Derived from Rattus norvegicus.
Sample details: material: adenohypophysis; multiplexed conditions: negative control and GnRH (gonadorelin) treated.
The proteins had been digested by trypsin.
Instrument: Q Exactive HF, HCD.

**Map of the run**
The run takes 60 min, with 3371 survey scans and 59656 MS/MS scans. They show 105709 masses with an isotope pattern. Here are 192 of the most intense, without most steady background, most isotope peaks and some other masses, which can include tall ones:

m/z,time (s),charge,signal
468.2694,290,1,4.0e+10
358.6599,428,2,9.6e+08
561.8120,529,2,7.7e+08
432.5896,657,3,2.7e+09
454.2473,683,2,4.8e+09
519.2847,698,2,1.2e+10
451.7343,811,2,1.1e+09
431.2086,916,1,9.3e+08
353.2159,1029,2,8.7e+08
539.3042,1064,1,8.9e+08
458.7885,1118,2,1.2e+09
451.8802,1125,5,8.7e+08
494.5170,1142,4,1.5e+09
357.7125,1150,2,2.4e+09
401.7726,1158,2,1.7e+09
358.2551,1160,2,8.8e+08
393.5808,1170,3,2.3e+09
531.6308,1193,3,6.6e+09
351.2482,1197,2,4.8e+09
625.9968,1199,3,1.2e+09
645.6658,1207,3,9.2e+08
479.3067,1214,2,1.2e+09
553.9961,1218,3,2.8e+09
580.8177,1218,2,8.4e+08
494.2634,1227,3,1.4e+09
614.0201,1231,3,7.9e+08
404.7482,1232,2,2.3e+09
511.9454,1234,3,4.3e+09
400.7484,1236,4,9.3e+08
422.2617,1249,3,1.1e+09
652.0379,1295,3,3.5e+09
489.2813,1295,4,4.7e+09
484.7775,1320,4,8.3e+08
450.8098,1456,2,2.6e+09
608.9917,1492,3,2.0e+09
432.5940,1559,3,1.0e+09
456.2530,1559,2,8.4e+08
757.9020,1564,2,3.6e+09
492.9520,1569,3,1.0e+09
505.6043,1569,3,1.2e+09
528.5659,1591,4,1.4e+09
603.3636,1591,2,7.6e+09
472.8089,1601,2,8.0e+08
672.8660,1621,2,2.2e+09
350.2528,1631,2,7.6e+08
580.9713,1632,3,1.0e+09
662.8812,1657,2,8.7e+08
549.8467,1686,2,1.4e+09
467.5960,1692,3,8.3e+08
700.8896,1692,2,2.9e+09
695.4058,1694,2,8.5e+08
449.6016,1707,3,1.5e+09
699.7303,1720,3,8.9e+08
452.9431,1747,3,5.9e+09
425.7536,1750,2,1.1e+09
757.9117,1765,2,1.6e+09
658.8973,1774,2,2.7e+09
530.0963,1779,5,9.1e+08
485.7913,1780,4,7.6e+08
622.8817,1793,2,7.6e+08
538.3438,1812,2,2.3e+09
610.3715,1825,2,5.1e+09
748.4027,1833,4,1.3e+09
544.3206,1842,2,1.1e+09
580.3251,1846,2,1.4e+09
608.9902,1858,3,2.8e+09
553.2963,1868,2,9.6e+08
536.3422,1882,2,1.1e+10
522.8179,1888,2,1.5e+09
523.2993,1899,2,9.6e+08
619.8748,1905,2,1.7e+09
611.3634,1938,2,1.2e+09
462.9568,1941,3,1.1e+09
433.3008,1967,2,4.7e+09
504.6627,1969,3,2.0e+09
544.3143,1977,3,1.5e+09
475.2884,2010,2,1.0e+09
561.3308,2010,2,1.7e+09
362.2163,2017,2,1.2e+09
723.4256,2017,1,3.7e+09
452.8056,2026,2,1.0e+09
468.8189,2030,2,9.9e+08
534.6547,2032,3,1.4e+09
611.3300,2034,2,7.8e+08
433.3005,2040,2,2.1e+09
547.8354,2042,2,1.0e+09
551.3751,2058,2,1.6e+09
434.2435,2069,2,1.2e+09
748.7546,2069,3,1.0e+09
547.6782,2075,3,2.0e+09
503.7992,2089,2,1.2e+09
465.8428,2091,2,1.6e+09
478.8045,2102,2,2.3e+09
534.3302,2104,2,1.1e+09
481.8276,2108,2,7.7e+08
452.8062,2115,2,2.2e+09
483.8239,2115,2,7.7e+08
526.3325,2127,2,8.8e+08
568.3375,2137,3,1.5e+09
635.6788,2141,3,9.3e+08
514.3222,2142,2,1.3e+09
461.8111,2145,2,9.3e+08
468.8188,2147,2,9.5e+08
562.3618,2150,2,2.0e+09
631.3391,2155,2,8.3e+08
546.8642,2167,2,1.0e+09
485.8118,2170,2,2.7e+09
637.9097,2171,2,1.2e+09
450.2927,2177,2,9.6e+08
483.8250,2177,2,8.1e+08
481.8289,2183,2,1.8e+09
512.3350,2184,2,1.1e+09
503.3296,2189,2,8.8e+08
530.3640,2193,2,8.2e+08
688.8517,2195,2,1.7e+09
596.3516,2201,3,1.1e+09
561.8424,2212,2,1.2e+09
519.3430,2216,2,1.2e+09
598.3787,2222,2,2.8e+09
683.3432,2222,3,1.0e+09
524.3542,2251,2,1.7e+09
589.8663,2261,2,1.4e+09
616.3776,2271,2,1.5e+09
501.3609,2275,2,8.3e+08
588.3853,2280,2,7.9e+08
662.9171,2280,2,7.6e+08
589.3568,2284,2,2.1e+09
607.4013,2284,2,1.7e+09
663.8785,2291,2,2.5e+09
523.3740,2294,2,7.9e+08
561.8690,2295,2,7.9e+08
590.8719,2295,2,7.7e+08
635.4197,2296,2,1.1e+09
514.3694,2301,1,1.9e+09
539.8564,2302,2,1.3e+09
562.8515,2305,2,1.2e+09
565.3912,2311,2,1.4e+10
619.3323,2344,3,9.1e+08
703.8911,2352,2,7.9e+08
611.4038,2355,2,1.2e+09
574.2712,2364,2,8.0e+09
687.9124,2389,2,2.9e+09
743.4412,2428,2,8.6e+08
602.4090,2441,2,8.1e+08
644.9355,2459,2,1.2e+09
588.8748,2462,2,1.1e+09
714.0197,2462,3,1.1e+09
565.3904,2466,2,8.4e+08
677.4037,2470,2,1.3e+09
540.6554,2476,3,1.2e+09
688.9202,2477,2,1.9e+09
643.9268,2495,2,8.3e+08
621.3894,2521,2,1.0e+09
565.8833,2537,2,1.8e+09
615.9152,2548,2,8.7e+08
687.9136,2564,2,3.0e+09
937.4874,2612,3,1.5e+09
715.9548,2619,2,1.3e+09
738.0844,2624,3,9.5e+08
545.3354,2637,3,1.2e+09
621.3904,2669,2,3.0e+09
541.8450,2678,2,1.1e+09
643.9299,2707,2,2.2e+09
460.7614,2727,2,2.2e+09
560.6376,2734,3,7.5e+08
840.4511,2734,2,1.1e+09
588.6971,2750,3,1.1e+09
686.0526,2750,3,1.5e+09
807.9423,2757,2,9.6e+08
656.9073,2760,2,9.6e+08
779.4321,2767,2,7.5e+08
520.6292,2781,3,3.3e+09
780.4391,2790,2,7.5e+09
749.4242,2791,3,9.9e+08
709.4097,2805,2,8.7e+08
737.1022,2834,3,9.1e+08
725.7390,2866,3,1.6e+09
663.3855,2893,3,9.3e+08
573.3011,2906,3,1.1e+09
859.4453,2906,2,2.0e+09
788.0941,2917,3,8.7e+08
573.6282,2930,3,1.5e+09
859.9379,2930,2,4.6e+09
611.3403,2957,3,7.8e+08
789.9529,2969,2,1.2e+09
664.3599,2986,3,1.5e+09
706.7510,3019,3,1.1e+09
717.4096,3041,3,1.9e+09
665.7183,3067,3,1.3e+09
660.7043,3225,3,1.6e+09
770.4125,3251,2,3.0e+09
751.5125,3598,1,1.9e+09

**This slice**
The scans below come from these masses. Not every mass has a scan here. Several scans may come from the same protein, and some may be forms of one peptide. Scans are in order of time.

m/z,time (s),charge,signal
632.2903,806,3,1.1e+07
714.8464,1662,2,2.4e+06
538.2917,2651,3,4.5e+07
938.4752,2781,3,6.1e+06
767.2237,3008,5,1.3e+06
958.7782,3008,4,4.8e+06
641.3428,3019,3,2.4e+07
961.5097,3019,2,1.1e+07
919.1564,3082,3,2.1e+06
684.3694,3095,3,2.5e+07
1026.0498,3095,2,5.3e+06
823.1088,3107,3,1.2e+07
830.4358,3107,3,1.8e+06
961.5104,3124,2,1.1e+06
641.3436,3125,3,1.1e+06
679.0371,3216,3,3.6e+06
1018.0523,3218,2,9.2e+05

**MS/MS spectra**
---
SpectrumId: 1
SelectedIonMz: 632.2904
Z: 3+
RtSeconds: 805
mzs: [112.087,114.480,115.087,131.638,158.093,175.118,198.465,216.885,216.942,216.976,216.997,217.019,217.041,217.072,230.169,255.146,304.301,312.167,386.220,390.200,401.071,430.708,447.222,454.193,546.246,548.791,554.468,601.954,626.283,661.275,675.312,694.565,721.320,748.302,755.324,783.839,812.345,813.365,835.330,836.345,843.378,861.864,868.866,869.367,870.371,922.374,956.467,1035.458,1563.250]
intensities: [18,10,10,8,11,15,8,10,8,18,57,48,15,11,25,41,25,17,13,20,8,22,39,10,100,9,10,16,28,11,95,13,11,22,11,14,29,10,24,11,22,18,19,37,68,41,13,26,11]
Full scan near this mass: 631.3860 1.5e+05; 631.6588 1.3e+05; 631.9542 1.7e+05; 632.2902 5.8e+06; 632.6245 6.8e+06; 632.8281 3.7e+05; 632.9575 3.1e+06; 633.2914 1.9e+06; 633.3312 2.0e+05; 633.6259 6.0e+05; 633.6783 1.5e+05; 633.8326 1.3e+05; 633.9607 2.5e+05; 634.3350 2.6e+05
Matches:
#1 [TMT6plex]-C[Carbamidomethyl]GPC[Carbamidomethyl]RLSSSDC[Carbamidomethyl]GGPR (very high)
From: Lutropin subunit beta (Lhb, P01230)
Ion assignments:
112.087 → immonium R-NH3
158.093 → y1-NH3
175.118 → y1
230.169 → intact tag
255.146 → y2-NH3
312.167 → y3-NH3
386.220 → y4
390.200 → b1
430.708 → b5^2+
447.222 → b2
546.246 → y5
626.283 → precursor-H2O^3+
661.275 → y6
675.312 → b10^2+
748.302 → y7
755.324 → b11^2+
783.839 → b12^2+
812.345 → b13^2+
835.330 → y8
843.378 → b5-NH3
922.374 → y9
956.467 → b6-NH3
1035.458 → y10

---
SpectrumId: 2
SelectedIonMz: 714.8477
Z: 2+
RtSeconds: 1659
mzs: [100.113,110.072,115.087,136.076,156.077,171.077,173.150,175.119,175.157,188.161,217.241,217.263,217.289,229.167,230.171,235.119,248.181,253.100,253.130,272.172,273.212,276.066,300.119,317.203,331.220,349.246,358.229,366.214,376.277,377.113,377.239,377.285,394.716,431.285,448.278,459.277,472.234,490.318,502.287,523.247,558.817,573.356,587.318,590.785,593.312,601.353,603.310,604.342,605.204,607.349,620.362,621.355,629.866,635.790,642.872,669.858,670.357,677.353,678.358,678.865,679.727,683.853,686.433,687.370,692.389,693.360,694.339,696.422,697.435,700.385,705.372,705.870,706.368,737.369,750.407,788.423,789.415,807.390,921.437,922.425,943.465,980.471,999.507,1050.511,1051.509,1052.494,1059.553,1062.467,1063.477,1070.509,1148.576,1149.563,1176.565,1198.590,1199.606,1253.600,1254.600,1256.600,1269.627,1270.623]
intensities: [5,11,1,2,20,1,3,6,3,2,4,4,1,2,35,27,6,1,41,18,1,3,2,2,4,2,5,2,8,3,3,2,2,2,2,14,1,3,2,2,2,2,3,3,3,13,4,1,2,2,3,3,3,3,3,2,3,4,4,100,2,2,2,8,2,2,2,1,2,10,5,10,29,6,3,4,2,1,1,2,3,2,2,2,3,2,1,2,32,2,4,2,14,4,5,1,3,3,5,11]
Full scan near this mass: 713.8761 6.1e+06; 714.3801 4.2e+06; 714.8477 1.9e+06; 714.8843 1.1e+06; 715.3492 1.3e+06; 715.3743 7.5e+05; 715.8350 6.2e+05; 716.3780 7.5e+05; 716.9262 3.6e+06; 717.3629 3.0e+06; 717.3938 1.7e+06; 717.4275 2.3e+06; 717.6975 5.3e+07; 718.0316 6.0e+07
Matches:
#1 [TMT6plex]-TQPMTC[Carbamidomethyl]DLPH (very high)
From: Lutropin subunit beta (Lhb, P01230)
Ion assignments:
110.072 → immonium H
156.077 → y1
230.171 → intact tag
235.119 → y2-H2O
253.130 → y2
331.220 → b1
366.214 → y3
377.113 → internal TC[Carbamidomethyl]D
431.285 → a2
459.277 → b2
605.204 → internal PMTC[Carbamidomethyl]D
687.370 → b4
788.423 → b5
1063.477 → b7
1176.565 → b8

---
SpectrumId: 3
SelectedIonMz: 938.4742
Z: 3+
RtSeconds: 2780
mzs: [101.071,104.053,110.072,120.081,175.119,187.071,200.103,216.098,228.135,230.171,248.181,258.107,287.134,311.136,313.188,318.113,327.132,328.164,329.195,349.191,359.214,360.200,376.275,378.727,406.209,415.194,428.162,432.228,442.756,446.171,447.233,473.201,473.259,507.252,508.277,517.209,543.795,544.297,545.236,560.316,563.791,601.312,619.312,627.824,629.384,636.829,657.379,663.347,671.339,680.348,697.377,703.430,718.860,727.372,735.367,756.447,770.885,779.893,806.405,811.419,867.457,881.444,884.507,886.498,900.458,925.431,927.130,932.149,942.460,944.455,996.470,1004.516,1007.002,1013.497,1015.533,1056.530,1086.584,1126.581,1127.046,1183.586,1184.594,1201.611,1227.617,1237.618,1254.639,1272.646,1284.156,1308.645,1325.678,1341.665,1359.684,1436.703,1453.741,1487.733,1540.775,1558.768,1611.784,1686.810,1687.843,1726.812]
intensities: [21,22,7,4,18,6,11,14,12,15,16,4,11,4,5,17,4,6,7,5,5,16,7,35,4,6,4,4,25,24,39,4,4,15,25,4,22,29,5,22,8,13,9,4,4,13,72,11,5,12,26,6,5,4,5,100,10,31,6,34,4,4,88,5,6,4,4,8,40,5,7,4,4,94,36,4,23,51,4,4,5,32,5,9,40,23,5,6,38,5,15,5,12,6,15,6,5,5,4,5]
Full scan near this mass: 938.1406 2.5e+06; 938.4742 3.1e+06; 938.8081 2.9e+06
Matches:
#1 [TMT6plex]-ENALVQMADASQAQIAMNHLSGQR via the M+1 peak (very high)
From: Polypyrimidine tract-binding protein 3 (Ptbp3, Q9Z118)
Ion assignments:
101.071 → immonium Q
104.053 → immonium M
110.072 → immonium H
175.119 → y1
187.071 → internal AD
200.103 → internal QA
216.098 → internal SQ
228.135 → internal VQ
230.171 → intact tag
258.107 → internal ADA
287.134 → internal ASQ
313.188 → internal AQI
318.113 → internal MAD
328.164 → internal QAQ
349.191 → y6^2+
359.214 → b1
360.200 → y3
406.209 → y7^2+
415.194 → internal SQAQ
446.171 → internal QMAD
447.233 → y4
473.259 → b2
507.252 → y9^2+
544.297 → b3
560.316 → y5
563.791 → y10^2+
619.312 → y11-NH3^2+
627.824 → y11^2+
629.384 → a4
657.379 → b4
663.347 → y12^2+
680.348 → y6-NH3
697.377 → y6
718.860 → y13-NH3^2+
727.372 → y13^2+
756.447 → b5
770.885 → y14^2+
806.405 → y15^2+
811.419 → y7
884.507 → b6
925.431 → y8-NH3
942.460 → y8
996.470 → y9-NH3
1013.497 → y9
1086.584 → b8
1126.581 → y10
1127.046 → b19^2+
1183.586 → b20^2+
1184.594 → b9-NH3
1201.611 → b9
1227.617 → y23^2+
1237.618 → y11-NH3
1254.639 → y11
1272.646 → b10
1308.645 → y12-NH3
1325.678 → y12
1341.665 → b11-H2O
1359.684 → b11
1436.703 → y13-NH3
1453.741 → y13
1487.733 → b12
1540.775 → y14
1558.768 → b13

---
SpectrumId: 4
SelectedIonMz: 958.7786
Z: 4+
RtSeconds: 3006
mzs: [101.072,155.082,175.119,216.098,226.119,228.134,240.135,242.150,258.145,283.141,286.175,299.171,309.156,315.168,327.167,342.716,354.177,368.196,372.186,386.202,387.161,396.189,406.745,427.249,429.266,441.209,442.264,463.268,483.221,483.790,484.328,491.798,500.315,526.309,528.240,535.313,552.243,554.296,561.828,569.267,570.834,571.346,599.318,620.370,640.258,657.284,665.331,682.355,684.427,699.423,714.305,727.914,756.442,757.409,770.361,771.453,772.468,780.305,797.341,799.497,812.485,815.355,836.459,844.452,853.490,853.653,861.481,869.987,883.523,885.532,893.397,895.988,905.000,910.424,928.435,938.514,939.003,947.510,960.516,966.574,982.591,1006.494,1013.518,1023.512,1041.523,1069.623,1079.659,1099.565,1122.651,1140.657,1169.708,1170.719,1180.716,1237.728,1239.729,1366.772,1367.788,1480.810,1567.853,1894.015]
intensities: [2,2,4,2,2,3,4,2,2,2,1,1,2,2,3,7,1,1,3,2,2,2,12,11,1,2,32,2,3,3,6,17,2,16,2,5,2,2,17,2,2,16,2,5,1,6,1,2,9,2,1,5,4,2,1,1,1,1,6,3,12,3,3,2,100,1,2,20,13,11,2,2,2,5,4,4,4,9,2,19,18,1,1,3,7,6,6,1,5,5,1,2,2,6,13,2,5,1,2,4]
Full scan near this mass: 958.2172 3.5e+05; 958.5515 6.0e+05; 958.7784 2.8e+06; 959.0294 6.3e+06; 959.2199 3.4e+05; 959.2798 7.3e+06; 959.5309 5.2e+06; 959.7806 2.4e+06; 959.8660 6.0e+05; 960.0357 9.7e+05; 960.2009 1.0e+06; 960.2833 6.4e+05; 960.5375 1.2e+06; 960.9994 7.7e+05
Matches:
#1 [TMT6plex]-AQAALQAVSAVQSGNLSLPGATSNEGTLLPGQSPVLR (very high)
From: Polypyrimidine tract-binding protein 3 (Ptbp3, Q9Z118)
Ion assignments:
101.072 → immonium Q
155.082 → internal PG
175.119 → y1
216.098 → internal QS
226.119 → internal PGA
228.134 → internal VQ
240.135 → internal AVS-H2O
242.150 → internal LQ
258.145 → internal AVS
283.141 → internal PGQ
299.171 → internal QAV
315.168 → internal VQS
327.167 → internal PGAT
372.186 → internal VQSG
386.202 → internal QAVS
387.161 → internal QSGN
427.249 → y8^2+
429.266 → b2
483.790 → y9^2+
484.328 → y4
528.240 → internal PGATSN
571.346 → b4
684.427 → b5
699.423 → y6
756.442 → y7
812.485 → b6
836.459 → y8-NH3
853.490 → y8
883.523 → b7
939.003 → y19-NH3^2+
947.510 → y19^2+
966.574 → y9
982.591 → b8
1069.623 → b9
1079.659 → y10
1122.651 → b10-H2O
1140.657 → b10
1180.716 → y11
1237.728 → y12
1239.729 → b11
1366.772 → y13
1367.788 → b12
1480.810 → y14
1567.853 → y15
1894.015 → y19

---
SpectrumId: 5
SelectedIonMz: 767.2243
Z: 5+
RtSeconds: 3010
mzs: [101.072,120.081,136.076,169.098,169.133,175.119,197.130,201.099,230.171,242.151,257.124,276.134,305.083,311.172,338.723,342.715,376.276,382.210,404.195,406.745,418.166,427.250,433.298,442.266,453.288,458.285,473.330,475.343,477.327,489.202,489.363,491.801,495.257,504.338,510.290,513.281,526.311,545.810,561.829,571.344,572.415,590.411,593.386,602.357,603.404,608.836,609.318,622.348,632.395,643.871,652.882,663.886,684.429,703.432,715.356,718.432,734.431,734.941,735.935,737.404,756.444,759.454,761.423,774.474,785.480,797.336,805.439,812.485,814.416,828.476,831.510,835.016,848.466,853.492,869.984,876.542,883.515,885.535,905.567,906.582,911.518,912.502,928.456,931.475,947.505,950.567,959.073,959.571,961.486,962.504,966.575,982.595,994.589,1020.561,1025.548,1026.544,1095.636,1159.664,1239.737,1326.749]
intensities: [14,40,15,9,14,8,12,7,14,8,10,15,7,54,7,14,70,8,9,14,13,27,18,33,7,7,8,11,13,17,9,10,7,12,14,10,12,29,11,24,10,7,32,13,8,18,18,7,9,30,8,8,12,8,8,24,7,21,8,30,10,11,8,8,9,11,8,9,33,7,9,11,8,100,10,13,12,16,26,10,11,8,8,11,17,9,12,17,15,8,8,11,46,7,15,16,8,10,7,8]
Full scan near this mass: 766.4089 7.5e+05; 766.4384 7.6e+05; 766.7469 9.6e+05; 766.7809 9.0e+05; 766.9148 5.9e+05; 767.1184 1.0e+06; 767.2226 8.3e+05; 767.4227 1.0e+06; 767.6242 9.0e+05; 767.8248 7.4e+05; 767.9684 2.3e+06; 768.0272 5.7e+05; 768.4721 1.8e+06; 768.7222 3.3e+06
The same neutral mass as scan 4, in a different charge state and at about the same time. Shared peaks include that scan's b8, b11, y1, y7, y8, y8^2+, y9 and y19^2+.
Matches:
#1 [TMT6plex]-AQAALQAVSAVQSGNLSLPGATSNEGTLLPGQSPVLR (high)
From: Polypyrimidine tract-binding protein 3 (Ptbp3, Q9Z118)
Ion assignments:
101.072 → immonium Q
175.119 → y1
230.171 → intact tag
427.250 → y8^2+
571.344 → b4
684.429 → b5
756.444 → y7
812.485 → b6
853.492 → y8
883.515 → b7
947.505 → y19^2+
966.575 → y9
982.595 → b8
1239.737 → b11

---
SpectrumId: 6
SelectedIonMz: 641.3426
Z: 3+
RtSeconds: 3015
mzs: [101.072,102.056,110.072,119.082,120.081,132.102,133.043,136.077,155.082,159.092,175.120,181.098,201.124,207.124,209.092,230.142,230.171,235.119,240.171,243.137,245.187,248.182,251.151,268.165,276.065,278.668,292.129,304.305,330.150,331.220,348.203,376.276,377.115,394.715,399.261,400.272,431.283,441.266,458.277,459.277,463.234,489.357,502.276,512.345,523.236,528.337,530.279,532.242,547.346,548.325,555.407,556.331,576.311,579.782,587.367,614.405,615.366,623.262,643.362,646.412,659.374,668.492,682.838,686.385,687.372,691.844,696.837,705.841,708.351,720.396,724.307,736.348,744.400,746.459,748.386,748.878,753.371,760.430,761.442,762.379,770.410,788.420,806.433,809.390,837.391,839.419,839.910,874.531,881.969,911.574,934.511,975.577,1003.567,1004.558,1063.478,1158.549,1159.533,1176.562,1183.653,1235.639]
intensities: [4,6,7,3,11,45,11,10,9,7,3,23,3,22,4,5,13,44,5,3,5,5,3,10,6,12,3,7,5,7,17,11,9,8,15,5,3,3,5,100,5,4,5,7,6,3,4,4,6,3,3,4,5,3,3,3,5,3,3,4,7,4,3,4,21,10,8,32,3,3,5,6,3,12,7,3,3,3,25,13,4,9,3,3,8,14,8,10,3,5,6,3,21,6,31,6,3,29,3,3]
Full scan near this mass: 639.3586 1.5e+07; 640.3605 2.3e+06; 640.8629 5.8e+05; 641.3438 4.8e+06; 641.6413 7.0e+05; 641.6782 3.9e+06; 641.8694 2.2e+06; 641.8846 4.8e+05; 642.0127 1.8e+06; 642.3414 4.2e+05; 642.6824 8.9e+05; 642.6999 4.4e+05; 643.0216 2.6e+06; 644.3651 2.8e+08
Against scan 2, this peptide measures about 493.33 Da heavier. Recurring here: scan 2's b1, b2, b4, b5, b7 and b8. Moved by the same mass: that scan's y2 to 746.459 (y7 here).
Matches:
#1 [TMT6plex]-TQPMTC[Carbamidomethyl]DLPHLPGLL (very high)
From: Lutropin subunit beta (Lhb, P01230)
Ion assignments:
101.072 → immonium Q
110.072 → immonium H
132.102 → y1
133.043 → immonium C(cam)
155.082 → internal PG
207.124 → internal PH-CO
230.171 → intact tag
235.119 → internal PH
245.187 → y2
251.151 → internal HL
268.165 → internal LPG
276.065 → internal C[Carbamidomethyl]D
330.150 → internal PMT
331.220 → b1
348.203 → internal LPH
377.115 → internal TC[Carbamidomethyl]D
399.261 → y4
431.283 → a2
441.266 → b2-H2O
459.277 → b2
463.234 → internal DLPH
502.276 → internal PHLPG
512.345 → y5
528.337 → a3
556.331 → b3
615.366 → internal PHLPGL
659.374 → a4
687.372 → b4
696.837 → b10-H2O^2+
705.841 → b10^2+
746.459 → y7
753.371 → b11-H2O^2+
762.379 → b11^2+
770.410 → b5-H2O
788.420 → b5
839.419 → b13^2+
1063.478 → b7
1158.549 → b8-H2O
1159.533 → b8-NH3
1176.562 → b8
1235.639 → y11

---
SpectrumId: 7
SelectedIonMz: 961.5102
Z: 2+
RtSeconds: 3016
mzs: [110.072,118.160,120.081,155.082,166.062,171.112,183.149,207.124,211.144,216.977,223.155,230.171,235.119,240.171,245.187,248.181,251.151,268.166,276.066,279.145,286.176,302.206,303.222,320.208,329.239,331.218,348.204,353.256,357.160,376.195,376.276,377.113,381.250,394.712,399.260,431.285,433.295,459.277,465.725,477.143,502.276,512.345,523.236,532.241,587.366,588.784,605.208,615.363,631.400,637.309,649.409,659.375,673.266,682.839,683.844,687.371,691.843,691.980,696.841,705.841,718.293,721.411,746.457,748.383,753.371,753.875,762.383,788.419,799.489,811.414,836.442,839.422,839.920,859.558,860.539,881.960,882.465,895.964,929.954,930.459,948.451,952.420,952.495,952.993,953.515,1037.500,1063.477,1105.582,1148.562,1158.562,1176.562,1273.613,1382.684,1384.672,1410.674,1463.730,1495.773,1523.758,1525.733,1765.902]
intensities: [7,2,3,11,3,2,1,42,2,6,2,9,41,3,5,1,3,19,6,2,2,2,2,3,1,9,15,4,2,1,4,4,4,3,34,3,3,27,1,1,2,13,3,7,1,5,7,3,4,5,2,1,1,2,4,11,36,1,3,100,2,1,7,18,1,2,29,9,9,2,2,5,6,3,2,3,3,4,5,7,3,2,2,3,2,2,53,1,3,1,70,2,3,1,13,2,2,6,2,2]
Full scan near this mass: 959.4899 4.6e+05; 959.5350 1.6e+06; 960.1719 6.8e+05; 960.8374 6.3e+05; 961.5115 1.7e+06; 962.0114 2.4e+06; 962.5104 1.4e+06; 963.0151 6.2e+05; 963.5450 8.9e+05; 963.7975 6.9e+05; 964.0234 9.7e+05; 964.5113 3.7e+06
Same neutral mass as scan 6, at another charge and at about the same time. Recurring here: scan 6's b8, b10^2+, b11^2+, b13^2+, y2, y4, y5 and y7.
Matches:
#1 [TMT6plex]-TQPMTC[Carbamidomethyl]DLPHLPGLL (very high)
From: Lutropin subunit beta (Lhb, P01230)
Ion assignments:
110.072 → immonium H
155.082 → internal PG
171.112 → internal GL
183.149 → internal LP-CO
207.124 → internal PH-CO
211.144 → internal LP
223.155 → internal HL-CO
230.171 → intact tag
235.119 → internal PH
245.187 → y2
251.151 → internal HL
268.166 → internal LPG
276.066 → internal C[Carbamidomethyl]D
302.206 → y3
303.222 → a1
331.218 → b1
348.204 → internal LPH
357.160 → internal QPM
377.113 → internal TC[Carbamidomethyl]D
381.250 → y4-H2O
399.260 → y4
431.285 → a2
459.277 → b2
502.276 → internal PHLPG
512.345 → y5
605.208 → internal PMTC[Carbamidomethyl]D
615.363 → internal PHLPGL
649.409 → y6
659.375 → a4
683.844 → y12^2+
687.371 → b4
696.841 → b10-H2O^2+
705.841 → b10^2+
718.293 → internal PMTC[Carbamidomethyl]DL
746.457 → y7
753.371 → b11-H2O^2+
753.875 → b11-NH3^2+
762.383 → b11^2+
788.419 → b5
839.422 → b13^2+
839.920 → b13^2+ iso1
895.964 → b14^2+
948.451 → b6
952.993 → precursor-NH3^2+
1063.477 → b7
1148.562 → a8
1176.562 → b8
1273.613 → b9
1382.684 → a10
1410.674 → b10
1463.730 → y13
1523.758 → b11

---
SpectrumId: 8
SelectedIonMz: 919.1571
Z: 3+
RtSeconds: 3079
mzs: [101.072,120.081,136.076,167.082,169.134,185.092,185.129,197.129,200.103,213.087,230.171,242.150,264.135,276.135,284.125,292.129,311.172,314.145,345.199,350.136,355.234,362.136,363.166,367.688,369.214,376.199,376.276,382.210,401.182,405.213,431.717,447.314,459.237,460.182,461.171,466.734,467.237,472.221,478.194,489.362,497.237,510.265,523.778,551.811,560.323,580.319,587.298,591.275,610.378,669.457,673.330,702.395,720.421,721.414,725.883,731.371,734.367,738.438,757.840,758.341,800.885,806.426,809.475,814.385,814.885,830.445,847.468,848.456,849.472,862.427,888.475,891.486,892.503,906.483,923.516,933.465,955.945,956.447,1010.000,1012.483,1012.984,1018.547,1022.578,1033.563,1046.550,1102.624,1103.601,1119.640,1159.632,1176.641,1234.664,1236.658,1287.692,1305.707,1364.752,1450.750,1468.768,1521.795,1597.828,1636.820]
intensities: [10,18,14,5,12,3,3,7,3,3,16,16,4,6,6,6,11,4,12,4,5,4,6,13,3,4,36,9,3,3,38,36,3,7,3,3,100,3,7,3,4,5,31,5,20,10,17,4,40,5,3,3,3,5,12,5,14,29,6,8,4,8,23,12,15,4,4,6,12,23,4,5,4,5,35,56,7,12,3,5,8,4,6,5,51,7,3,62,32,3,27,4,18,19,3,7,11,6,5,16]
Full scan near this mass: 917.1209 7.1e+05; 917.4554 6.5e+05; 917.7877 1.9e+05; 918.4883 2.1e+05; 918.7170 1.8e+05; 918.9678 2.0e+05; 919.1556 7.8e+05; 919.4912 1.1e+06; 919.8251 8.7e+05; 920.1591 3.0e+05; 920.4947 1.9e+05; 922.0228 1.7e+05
Matches:
#1 [TMT6plex]-N[Deamidated]NQFQALLQYADPVNAQYAK[TMT6plex] (high)
#2 [TMT6plex]-NN[Deamidated]QFQALLQYADPVNAQYAK[TMT6plex] (very low)
From: Polypyrimidine tract-binding protein 3 (Ptbp3, Q9Z118)
Ion assignments (best match):
101.072 → immonium Q
120.081 → immonium F
136.076 → immonium Y
169.134 → internal PV-CO
185.092 → internal DP-CO
185.129 → internal AL
197.129 → internal PV
200.103 → internal QA
213.087 → internal DP
230.171 → intact tag
242.150 → internal LQ
264.135 → internal QY-CO
276.135 → internal QF
284.125 → internal ADP
292.129 → internal QY
311.172 → internal PVN
314.145 → internal NAQ
345.199 → b1
350.136 → internal YAD
355.234 → internal LLQ
363.166 → internal QYA
376.276 → y1
382.210 → internal PVNA
405.213 → internal LQY
447.314 → y2
459.237 → b2
478.194 → internal QYAD
510.265 → internal PVNAQ
551.811 → y8-NH3^2+
560.323 → y8^2+
587.298 → b3
610.378 → y3
673.330 → internal PVNAQY
720.421 → y4-H2O
721.414 → y4-NH3
725.883 → y11-H2O^2+
734.367 → b4
738.438 → y4
809.475 → y5
862.427 → b5
906.483 → y6-NH3
923.516 → y6
933.465 → b6
1018.547 → a7
1022.578 → y7
1046.550 → b7
1119.640 → y8
1159.632 → b8
1234.664 → y9
1287.692 → b9
1305.707 → y10
1450.750 → b10
1468.768 → y11
1521.795 → b11
1636.820 → b12

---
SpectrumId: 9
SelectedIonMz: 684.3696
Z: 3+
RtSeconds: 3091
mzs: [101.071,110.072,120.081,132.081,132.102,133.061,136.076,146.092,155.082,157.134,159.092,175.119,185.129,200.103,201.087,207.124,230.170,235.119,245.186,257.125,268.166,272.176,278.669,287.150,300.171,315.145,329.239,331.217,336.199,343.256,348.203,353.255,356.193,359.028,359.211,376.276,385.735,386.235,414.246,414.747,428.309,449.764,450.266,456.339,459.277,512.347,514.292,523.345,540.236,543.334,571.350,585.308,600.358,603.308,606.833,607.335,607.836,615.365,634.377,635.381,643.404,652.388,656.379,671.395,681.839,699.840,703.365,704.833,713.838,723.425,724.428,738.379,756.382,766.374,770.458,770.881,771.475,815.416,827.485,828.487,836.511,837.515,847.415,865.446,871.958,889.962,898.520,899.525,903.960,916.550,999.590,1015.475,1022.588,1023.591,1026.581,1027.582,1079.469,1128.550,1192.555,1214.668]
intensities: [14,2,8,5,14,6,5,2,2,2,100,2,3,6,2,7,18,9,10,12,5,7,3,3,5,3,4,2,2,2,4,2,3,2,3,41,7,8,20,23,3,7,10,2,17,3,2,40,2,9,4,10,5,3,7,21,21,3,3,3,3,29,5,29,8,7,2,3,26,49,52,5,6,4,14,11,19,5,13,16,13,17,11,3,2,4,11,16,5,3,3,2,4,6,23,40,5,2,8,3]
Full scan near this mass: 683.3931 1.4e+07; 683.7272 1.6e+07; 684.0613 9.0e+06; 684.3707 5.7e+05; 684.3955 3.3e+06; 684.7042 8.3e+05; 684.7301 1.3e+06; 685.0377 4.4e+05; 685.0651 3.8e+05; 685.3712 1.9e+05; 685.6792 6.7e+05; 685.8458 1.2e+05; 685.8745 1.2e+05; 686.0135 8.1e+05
Relative to scan 6, this peptide measures about 129.08 Da heavier. Shared peaks include that scan's b1, b2, y1 and y2. Moved by the same mass, divided by the ion's charge: scan 6's b7 to 1192.555 (b8 here), b13^2+ to 903.960 (b14^2+ here).
Matches:
#1 [TMT6plex]-TQPM[Oxidation]TC[Carbamidomethyl]DLPHLPGLLL (high)
From: Lutropin subunit beta (Lhb, P01230)
Ion assignments:
101.071 → immonium Q
110.072 → immonium H
132.102 → y1
230.170 → intact tag
245.186 → y2
331.217 → b1
459.277 → b2
512.347 → y5
703.365 → b4
704.833 → b10-H2O^2+
713.838 → b10^2+
847.415 → b13^2+
903.960 → b14^2+
1015.475 → b7-CH4SO
1079.469 → b7
1128.550 → b8-CH4SO
1192.555 → b8

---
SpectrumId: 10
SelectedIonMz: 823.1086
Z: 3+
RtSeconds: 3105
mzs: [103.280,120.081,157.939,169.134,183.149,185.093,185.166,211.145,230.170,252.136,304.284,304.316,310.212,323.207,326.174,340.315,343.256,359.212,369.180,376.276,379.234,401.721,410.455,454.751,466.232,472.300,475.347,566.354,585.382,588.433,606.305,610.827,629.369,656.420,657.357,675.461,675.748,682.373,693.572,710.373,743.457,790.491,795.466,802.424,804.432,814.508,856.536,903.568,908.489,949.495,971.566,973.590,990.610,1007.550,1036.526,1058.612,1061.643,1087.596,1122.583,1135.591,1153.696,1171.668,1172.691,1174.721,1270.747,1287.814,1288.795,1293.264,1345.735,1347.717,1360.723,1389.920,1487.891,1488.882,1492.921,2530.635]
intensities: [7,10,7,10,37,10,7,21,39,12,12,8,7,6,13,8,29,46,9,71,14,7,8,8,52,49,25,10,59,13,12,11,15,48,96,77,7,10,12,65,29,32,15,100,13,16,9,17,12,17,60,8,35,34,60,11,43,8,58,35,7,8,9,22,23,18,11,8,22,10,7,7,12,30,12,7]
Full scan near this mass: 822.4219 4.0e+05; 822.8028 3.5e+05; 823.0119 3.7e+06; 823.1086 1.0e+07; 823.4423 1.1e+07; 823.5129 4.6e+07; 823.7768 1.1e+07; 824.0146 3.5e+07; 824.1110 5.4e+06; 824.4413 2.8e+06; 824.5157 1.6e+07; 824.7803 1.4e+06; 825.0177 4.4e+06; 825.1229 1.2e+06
Matches:
#1 [TMT6plex]-LPGC[Carbamidomethyl]PPGVDPIVSFPVALSC[Carbamidomethyl]R (very high)
From: Lutropin subunit beta (Lhb, P01230)
Ion assignments:
120.081 → immonium F
230.170 → intact tag
252.136 → internal PPG
310.212 → internal PIV
326.174 → internal DPI
343.256 → b1
369.180 → internal PGVD
401.721 → y7^2+
466.232 → internal PPGVD
606.305 → y5
629.369 → a4
657.357 → b4
802.424 → y7
908.489 → b7
949.495 → y8
1007.550 → b8
1036.526 → y9
1122.583 → b9
1135.591 → y10
1345.735 → y12

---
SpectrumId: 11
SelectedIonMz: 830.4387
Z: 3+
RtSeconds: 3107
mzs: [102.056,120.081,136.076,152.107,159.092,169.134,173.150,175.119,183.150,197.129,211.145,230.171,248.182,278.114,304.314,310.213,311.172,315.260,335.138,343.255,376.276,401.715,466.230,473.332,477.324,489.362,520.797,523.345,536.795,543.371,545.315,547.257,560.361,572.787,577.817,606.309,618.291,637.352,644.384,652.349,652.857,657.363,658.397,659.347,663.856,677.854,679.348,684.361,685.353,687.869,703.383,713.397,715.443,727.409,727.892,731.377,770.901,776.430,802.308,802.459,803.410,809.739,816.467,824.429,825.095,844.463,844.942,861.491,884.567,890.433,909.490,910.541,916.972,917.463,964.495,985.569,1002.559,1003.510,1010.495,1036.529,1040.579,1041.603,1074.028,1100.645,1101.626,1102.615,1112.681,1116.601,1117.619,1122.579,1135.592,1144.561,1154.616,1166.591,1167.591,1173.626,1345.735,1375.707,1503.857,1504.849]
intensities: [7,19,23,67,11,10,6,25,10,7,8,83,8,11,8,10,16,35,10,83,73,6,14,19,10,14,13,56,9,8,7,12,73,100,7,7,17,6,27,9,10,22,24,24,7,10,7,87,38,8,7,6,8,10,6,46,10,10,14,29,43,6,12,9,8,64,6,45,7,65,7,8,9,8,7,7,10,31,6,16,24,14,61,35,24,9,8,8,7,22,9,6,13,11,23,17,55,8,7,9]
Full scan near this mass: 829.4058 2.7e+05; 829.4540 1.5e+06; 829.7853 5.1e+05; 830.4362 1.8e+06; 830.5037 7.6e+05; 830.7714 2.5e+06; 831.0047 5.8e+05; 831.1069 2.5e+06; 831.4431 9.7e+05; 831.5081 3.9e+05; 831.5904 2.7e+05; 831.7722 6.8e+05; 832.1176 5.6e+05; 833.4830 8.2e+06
Matches:
#1 [TMT6plex]-LPGC[Carbamidomethyl]PPGVDPIVSFPVALSC[Carbamidomethyl]R with a sodium ion in place of a proton (+21.982 Da); the site is not settled (low)
From: Lutropin subunit beta (Lhb, P01230), if the peptide is right
Ion assignments:
120.081 → immonium F
175.119 → y1
230.171 → intact tag
315.260 → a1
343.255 → b1
401.715 → y7^2+
606.309 → y5
657.363 → b4
824.429 → precursor-H2O^3+
916.972 → y17^2+
1036.529 → y9
1074.028 → y20^2+
1135.592 → y10
1144.561 → b9
1345.735 → y12

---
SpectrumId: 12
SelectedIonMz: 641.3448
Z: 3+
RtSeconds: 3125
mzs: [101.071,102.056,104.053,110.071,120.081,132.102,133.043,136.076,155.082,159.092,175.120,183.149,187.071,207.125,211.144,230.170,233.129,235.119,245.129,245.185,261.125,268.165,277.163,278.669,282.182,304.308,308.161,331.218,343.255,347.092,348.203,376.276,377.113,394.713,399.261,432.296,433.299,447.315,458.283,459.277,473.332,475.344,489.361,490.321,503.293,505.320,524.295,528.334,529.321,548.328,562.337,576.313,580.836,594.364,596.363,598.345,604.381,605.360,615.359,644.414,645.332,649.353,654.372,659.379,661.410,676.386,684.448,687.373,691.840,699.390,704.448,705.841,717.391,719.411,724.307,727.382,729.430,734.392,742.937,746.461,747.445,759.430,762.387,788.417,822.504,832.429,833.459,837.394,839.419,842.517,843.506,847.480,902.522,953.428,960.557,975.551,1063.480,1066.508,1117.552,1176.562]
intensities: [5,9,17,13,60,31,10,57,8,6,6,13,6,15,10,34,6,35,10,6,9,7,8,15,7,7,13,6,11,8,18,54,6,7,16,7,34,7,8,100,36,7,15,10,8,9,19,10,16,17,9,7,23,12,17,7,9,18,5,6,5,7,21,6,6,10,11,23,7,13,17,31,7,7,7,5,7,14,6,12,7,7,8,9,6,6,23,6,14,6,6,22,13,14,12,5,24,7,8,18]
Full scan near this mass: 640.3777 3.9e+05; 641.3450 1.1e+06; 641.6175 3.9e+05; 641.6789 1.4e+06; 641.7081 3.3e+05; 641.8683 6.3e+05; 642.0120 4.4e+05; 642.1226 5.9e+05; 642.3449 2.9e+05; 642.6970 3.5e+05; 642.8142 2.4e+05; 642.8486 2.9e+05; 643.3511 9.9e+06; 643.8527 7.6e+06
The same precursor as scan 6, but 2 min later. Recurring here: that scan's b8, b10^2+, b11^2+, b13^2+, y1, y2, y4 and y7.
Matches:
#1 [TMT6plex]-TQPMTC[Carbamidomethyl]DLPHLPGLL (very high)
From: Lutropin subunit beta (Lhb, P01230)
Ion assignments:
101.071 → immonium Q
104.053 → immonium M
110.071 → immonium H
132.102 → y1
133.043 → immonium C(cam)
230.170 → intact tag
245.185 → y2
268.165 → internal LPG
331.218 → b1
348.203 → internal LPH
377.113 → internal TC[Carbamidomethyl]D
399.261 → y4
459.277 → b2
528.334 → a3
615.359 → internal PHLPGL
659.379 → a4
687.373 → b4
705.841 → b10^2+
746.461 → y7
762.387 → b11^2+
788.417 → b5
839.419 → b13^2+
1063.480 → b7
1176.562 → b8

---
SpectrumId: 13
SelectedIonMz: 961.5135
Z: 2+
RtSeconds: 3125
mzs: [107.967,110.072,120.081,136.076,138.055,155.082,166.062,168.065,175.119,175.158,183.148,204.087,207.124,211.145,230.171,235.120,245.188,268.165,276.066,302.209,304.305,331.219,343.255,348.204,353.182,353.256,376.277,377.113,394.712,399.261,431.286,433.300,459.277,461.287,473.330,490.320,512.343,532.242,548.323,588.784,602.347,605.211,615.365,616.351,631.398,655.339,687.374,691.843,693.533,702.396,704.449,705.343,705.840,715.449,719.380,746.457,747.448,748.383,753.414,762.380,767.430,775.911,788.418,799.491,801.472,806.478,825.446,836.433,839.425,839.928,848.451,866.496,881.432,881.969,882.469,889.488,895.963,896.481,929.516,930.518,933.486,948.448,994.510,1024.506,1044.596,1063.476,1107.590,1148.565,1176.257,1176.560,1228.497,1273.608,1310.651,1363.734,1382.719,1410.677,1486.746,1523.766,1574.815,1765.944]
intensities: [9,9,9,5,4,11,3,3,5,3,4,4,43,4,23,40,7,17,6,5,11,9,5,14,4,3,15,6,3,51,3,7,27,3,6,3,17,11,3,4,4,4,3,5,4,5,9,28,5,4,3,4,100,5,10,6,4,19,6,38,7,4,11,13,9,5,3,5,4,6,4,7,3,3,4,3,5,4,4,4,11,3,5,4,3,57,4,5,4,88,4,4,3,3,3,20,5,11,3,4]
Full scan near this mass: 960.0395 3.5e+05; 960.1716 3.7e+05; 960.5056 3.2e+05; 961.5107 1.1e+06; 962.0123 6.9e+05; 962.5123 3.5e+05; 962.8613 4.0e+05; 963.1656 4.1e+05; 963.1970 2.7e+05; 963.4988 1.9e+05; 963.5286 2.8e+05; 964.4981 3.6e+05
The same neutral mass as scan 12, at another charge and at about the same time. The peaks in common include scan 12's b7, b8, b10^2+, b11^2+, b13^2+, y2, y4 and y7.
Matches:
#1 [TMT6plex]-TQPMTC[Carbamidomethyl]DLPHLPGLL (very high)
From: Lutropin subunit beta (Lhb, P01230)
Ion assignments:
110.072 → immonium H
155.082 → internal PG
183.148 → internal LP-CO
207.124 → internal PH-CO
211.145 → internal LP
230.171 → intact tag
235.120 → internal PH
245.188 → y2
268.165 → internal LPG
276.066 → internal C[Carbamidomethyl]D
302.209 → y3
331.219 → b1
348.204 → internal LPH
377.113 → internal TC[Carbamidomethyl]D
399.261 → y4
431.286 → a2
459.277 → b2
461.287 → internal LPHL
512.343 → y5
605.211 → internal PMTC[Carbamidomethyl]D
615.365 → internal PHLPGL
687.374 → b4
705.840 → b10^2+
746.457 → y7
762.380 → b11^2+
788.418 → b5
839.425 → b13^2+
839.928 → b13^2+ iso1
895.963 → b14^2+
948.448 → b6
1063.476 → b7
1148.565 → a8
1176.560 → b8
1273.608 → b9
1410.677 → b10
1523.766 → b11

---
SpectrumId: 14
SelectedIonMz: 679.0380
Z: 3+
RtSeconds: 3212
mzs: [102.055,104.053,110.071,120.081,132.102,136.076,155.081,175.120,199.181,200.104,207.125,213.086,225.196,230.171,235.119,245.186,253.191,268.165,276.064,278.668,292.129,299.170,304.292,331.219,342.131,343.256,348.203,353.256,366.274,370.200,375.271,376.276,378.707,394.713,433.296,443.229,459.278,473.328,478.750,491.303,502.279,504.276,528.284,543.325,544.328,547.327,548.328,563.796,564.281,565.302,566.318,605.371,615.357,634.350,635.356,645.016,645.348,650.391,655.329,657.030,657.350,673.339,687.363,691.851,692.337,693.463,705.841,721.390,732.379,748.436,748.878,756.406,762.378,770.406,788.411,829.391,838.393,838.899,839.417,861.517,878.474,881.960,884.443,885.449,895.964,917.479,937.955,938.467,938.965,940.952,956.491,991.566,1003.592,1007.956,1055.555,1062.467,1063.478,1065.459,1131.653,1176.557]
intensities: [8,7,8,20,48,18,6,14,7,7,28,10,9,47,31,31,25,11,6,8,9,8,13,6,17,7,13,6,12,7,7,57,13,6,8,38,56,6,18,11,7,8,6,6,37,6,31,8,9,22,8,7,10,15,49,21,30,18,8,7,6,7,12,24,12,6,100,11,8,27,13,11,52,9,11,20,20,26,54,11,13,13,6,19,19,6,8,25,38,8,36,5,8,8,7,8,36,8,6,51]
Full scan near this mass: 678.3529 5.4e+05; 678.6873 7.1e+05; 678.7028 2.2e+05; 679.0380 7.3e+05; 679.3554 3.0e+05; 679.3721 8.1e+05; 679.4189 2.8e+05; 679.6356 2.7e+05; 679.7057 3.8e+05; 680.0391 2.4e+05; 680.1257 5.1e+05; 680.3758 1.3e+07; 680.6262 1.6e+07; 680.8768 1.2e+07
Against scan 9, this peptide measures about 15.99 Da lighter. The peaks in common include that scan's b1, b2, y1 and y2. Shifted by that mass, divided by the ion's charge: scan 9's b4 to 687.363, b7 to 1063.478, b8 to 1176.557, b10^2+ to 705.841, b13^2+ to 839.417.
Matches:
#1 [TMT6plex]-TQPMTC[Carbamidomethyl]DLPHLPGLLL (very high)
From: Lutropin subunit beta (Lhb, P01230)
Ion assignments:
104.053 → immonium M
110.071 → immonium H
132.102 → y1
230.171 → intact tag
245.186 → y2
268.165 → internal LPG
331.219 → b1
348.203 → internal LPH
459.278 → b2
502.279 → internal PHLPG
544.328 → y10^2+
687.363 → b4
705.841 → b10^2+
762.378 → b11^2+
770.406 → b5-H2O
788.411 → b5
839.417 → b13^2+
895.964 → b14^2+
1063.478 → b7
1176.557 → b8

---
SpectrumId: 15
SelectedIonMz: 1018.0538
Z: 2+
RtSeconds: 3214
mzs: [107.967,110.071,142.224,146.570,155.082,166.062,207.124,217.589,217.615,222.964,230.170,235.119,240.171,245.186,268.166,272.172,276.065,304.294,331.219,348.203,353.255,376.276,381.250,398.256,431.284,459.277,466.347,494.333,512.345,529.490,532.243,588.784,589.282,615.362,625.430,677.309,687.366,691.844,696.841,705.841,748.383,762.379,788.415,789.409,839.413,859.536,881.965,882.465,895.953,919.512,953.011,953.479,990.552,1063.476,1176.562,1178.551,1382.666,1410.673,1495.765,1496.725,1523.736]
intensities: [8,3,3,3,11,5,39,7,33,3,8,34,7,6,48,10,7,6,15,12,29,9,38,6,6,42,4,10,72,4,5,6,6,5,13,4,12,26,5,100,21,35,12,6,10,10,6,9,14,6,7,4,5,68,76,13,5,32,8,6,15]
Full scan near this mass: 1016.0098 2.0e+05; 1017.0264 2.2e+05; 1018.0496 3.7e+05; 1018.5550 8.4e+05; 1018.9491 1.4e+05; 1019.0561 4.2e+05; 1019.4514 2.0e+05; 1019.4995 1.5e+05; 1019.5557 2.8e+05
The same neutral mass as scan 14, in a different charge state and at about the same time. Shared peaks include scan 14's b5, b7, b8, b10^2+, b11^2+, b13^2+, b14^2+ and y2.
Matches:
#1 [TMT6plex]-TQPMTC[Carbamidomethyl]DLPHLPGLLL (very high)
From: Lutropin subunit beta (Lhb, P01230)
Ion assignments:
110.071 → immonium H
155.082 → internal PG
207.124 → internal PH-CO
230.170 → intact tag
235.119 → internal PH
245.186 → y2
268.166 → internal LPG
276.065 → internal C[Carbamidomethyl]D
331.219 → b1
348.203 → internal LPH
381.250 → internal LPGL
431.284 → a2
459.277 → b2
512.345 → y5
615.362 → internal PHLPGL
625.430 → y6
687.366 → b4
696.841 → b10-H2O^2+
705.841 → b10^2+
762.379 → b11^2+
788.415 → b5
839.413 → b13^2+
859.536 → y8
895.953 → b14^2+
1063.476 → b7
1176.562 → b8
1410.673 → b10
1495.765 → a11
1523.736 → b11

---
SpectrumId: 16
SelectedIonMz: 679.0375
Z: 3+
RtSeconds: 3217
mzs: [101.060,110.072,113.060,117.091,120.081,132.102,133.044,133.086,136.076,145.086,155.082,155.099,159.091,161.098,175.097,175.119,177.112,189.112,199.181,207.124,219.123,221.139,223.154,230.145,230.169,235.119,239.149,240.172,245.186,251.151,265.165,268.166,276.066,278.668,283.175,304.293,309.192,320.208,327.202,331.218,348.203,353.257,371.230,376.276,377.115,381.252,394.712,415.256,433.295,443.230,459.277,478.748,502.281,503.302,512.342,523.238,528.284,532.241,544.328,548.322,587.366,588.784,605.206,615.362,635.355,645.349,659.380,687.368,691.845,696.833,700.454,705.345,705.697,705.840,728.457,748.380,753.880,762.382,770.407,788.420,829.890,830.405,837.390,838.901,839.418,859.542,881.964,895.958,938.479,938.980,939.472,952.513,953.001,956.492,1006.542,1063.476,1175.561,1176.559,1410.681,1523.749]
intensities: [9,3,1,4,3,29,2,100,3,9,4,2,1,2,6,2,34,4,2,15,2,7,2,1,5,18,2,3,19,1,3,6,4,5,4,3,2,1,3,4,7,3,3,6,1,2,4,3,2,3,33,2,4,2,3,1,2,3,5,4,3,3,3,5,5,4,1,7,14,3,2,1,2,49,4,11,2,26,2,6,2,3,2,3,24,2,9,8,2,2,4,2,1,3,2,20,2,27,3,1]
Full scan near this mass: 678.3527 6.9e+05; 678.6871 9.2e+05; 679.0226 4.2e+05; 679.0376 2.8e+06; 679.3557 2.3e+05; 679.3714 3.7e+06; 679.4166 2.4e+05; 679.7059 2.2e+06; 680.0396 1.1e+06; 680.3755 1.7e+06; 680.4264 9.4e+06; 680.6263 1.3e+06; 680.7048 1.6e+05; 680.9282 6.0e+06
The same precursor as scan 14 and at about the same time. Recurring here: scan 14's b8, b10^2+, b11^2+, b13^2+, b14^2+, y1, y2 and y10^2+.
Matches:
#1 [TMT6plex]-TQPMTC[Carbamidomethyl]DLPHLPGLLL (very high)
From: Lutropin subunit beta (Lhb, P01230)
Ion assignments:
110.072 → immonium H
132.102 → y1
133.044 → immonium C(cam)
155.082 → internal PG
207.124 → internal PH-CO
223.154 → internal HL-CO
230.169 → intact tag
235.119 → internal PH
245.186 → y2
251.151 → internal HL
268.166 → internal LPG
276.066 → internal C[Carbamidomethyl]D
331.218 → b1
348.203 → internal LPH
377.115 → internal TC[Carbamidomethyl]D
381.252 → internal LPGL
459.277 → b2
502.281 → internal PHLPG
512.342 → y5
544.328 → y10^2+
605.206 → internal PMTC[Carbamidomethyl]D
615.362 → internal PHLPGL
687.368 → b4
696.833 → b10-H2O^2+
705.840 → b10^2+
762.382 → b11^2+
770.407 → b5-H2O
788.420 → b5
839.418 → b13^2+
859.542 → y8
895.958 → b14^2+
1063.476 → b7
1176.559 → b8
1410.681 → b10
1523.749 → b11

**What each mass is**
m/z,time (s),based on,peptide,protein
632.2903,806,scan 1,[TMT6plex]-C[Carbamidomethyl]GPC[Carbamidomethyl]RLSSSDC[Carbamidomethyl]GGPR,Lhb
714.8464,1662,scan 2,[TMT6plex]-TQPMTC[Carbamidomethyl]DLPH,Lhb
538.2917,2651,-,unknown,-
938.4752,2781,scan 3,[TMT6plex]-ENALVQMADASQAQIAMNHLSGQR via the M+1 peak,Ptbp3
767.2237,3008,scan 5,[TMT6plex]-AQAALQAVSAVQSGNLSLPGATSNEGTLLPGQSPVLR,Ptbp3
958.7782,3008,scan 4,[TMT6plex]-AQAALQAVSAVQSGNLSLPGATSNEGTLLPGQSPVLR,Ptbp3
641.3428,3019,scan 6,[TMT6plex]-TQPMTC[Carbamidomethyl]DLPHLPGLL,Lhb
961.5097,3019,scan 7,[TMT6plex]-TQPMTC[Carbamidomethyl]DLPHLPGLL,Lhb
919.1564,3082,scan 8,[TMT6plex]-N[Deamidated]NQFQALLQYADPVNAQYAK[TMT6plex] (site uncertain),Ptbp3
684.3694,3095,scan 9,[TMT6plex]-TQPM[Oxidation]TC[Carbamidomethyl]DLPHLPGLLL,Lhb
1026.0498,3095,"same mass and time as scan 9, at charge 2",[TMT6plex]-TQPM[Oxidation]TC[Carbamidomethyl]DLPHLPGLLL,Lhb
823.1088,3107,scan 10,[TMT6plex]-LPGC[Carbamidomethyl]PPGVDPIVSFPVALSC[Carbamidomethyl]R,Lhb
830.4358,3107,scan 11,[TMT6plex]-LPGC[Carbamidomethyl]PPGVDPIVSFPVALSC[Carbamidomethyl]R with a sodium ion in place of a proton (+21.982 Da); the site is not settled (only a guess),"Lhb, if the peptide is right"
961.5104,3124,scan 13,[TMT6plex]-TQPMTC[Carbamidomethyl]DLPHLPGLL,Lhb
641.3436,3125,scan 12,[TMT6plex]-TQPMTC[Carbamidomethyl]DLPHLPGLL,Lhb
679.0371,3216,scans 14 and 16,[TMT6plex]-TQPMTC[Carbamidomethyl]DLPHLPGLLL,Lhb
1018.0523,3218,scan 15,[TMT6plex]-TQPMTC[Carbamidomethyl]DLPHLPGLLL,Lhb

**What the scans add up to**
- Scans 1, 2, 6, 7, 9, 10, 12, 13, 14, 15 and 16: 5 peptides of Lutropin subunit beta (Lhb, P01230). These scans cover residues 89-140 of its 141 residues. Scan 11 may belong here too.
- Scans 3, 4, 5 and 8: 3 peptides of Polypyrimidine tract-binding protein 3 (Ptbp3, Q9Z118). These scans cover residues 118-154, 188-207 and 367-390 of its 523 residues.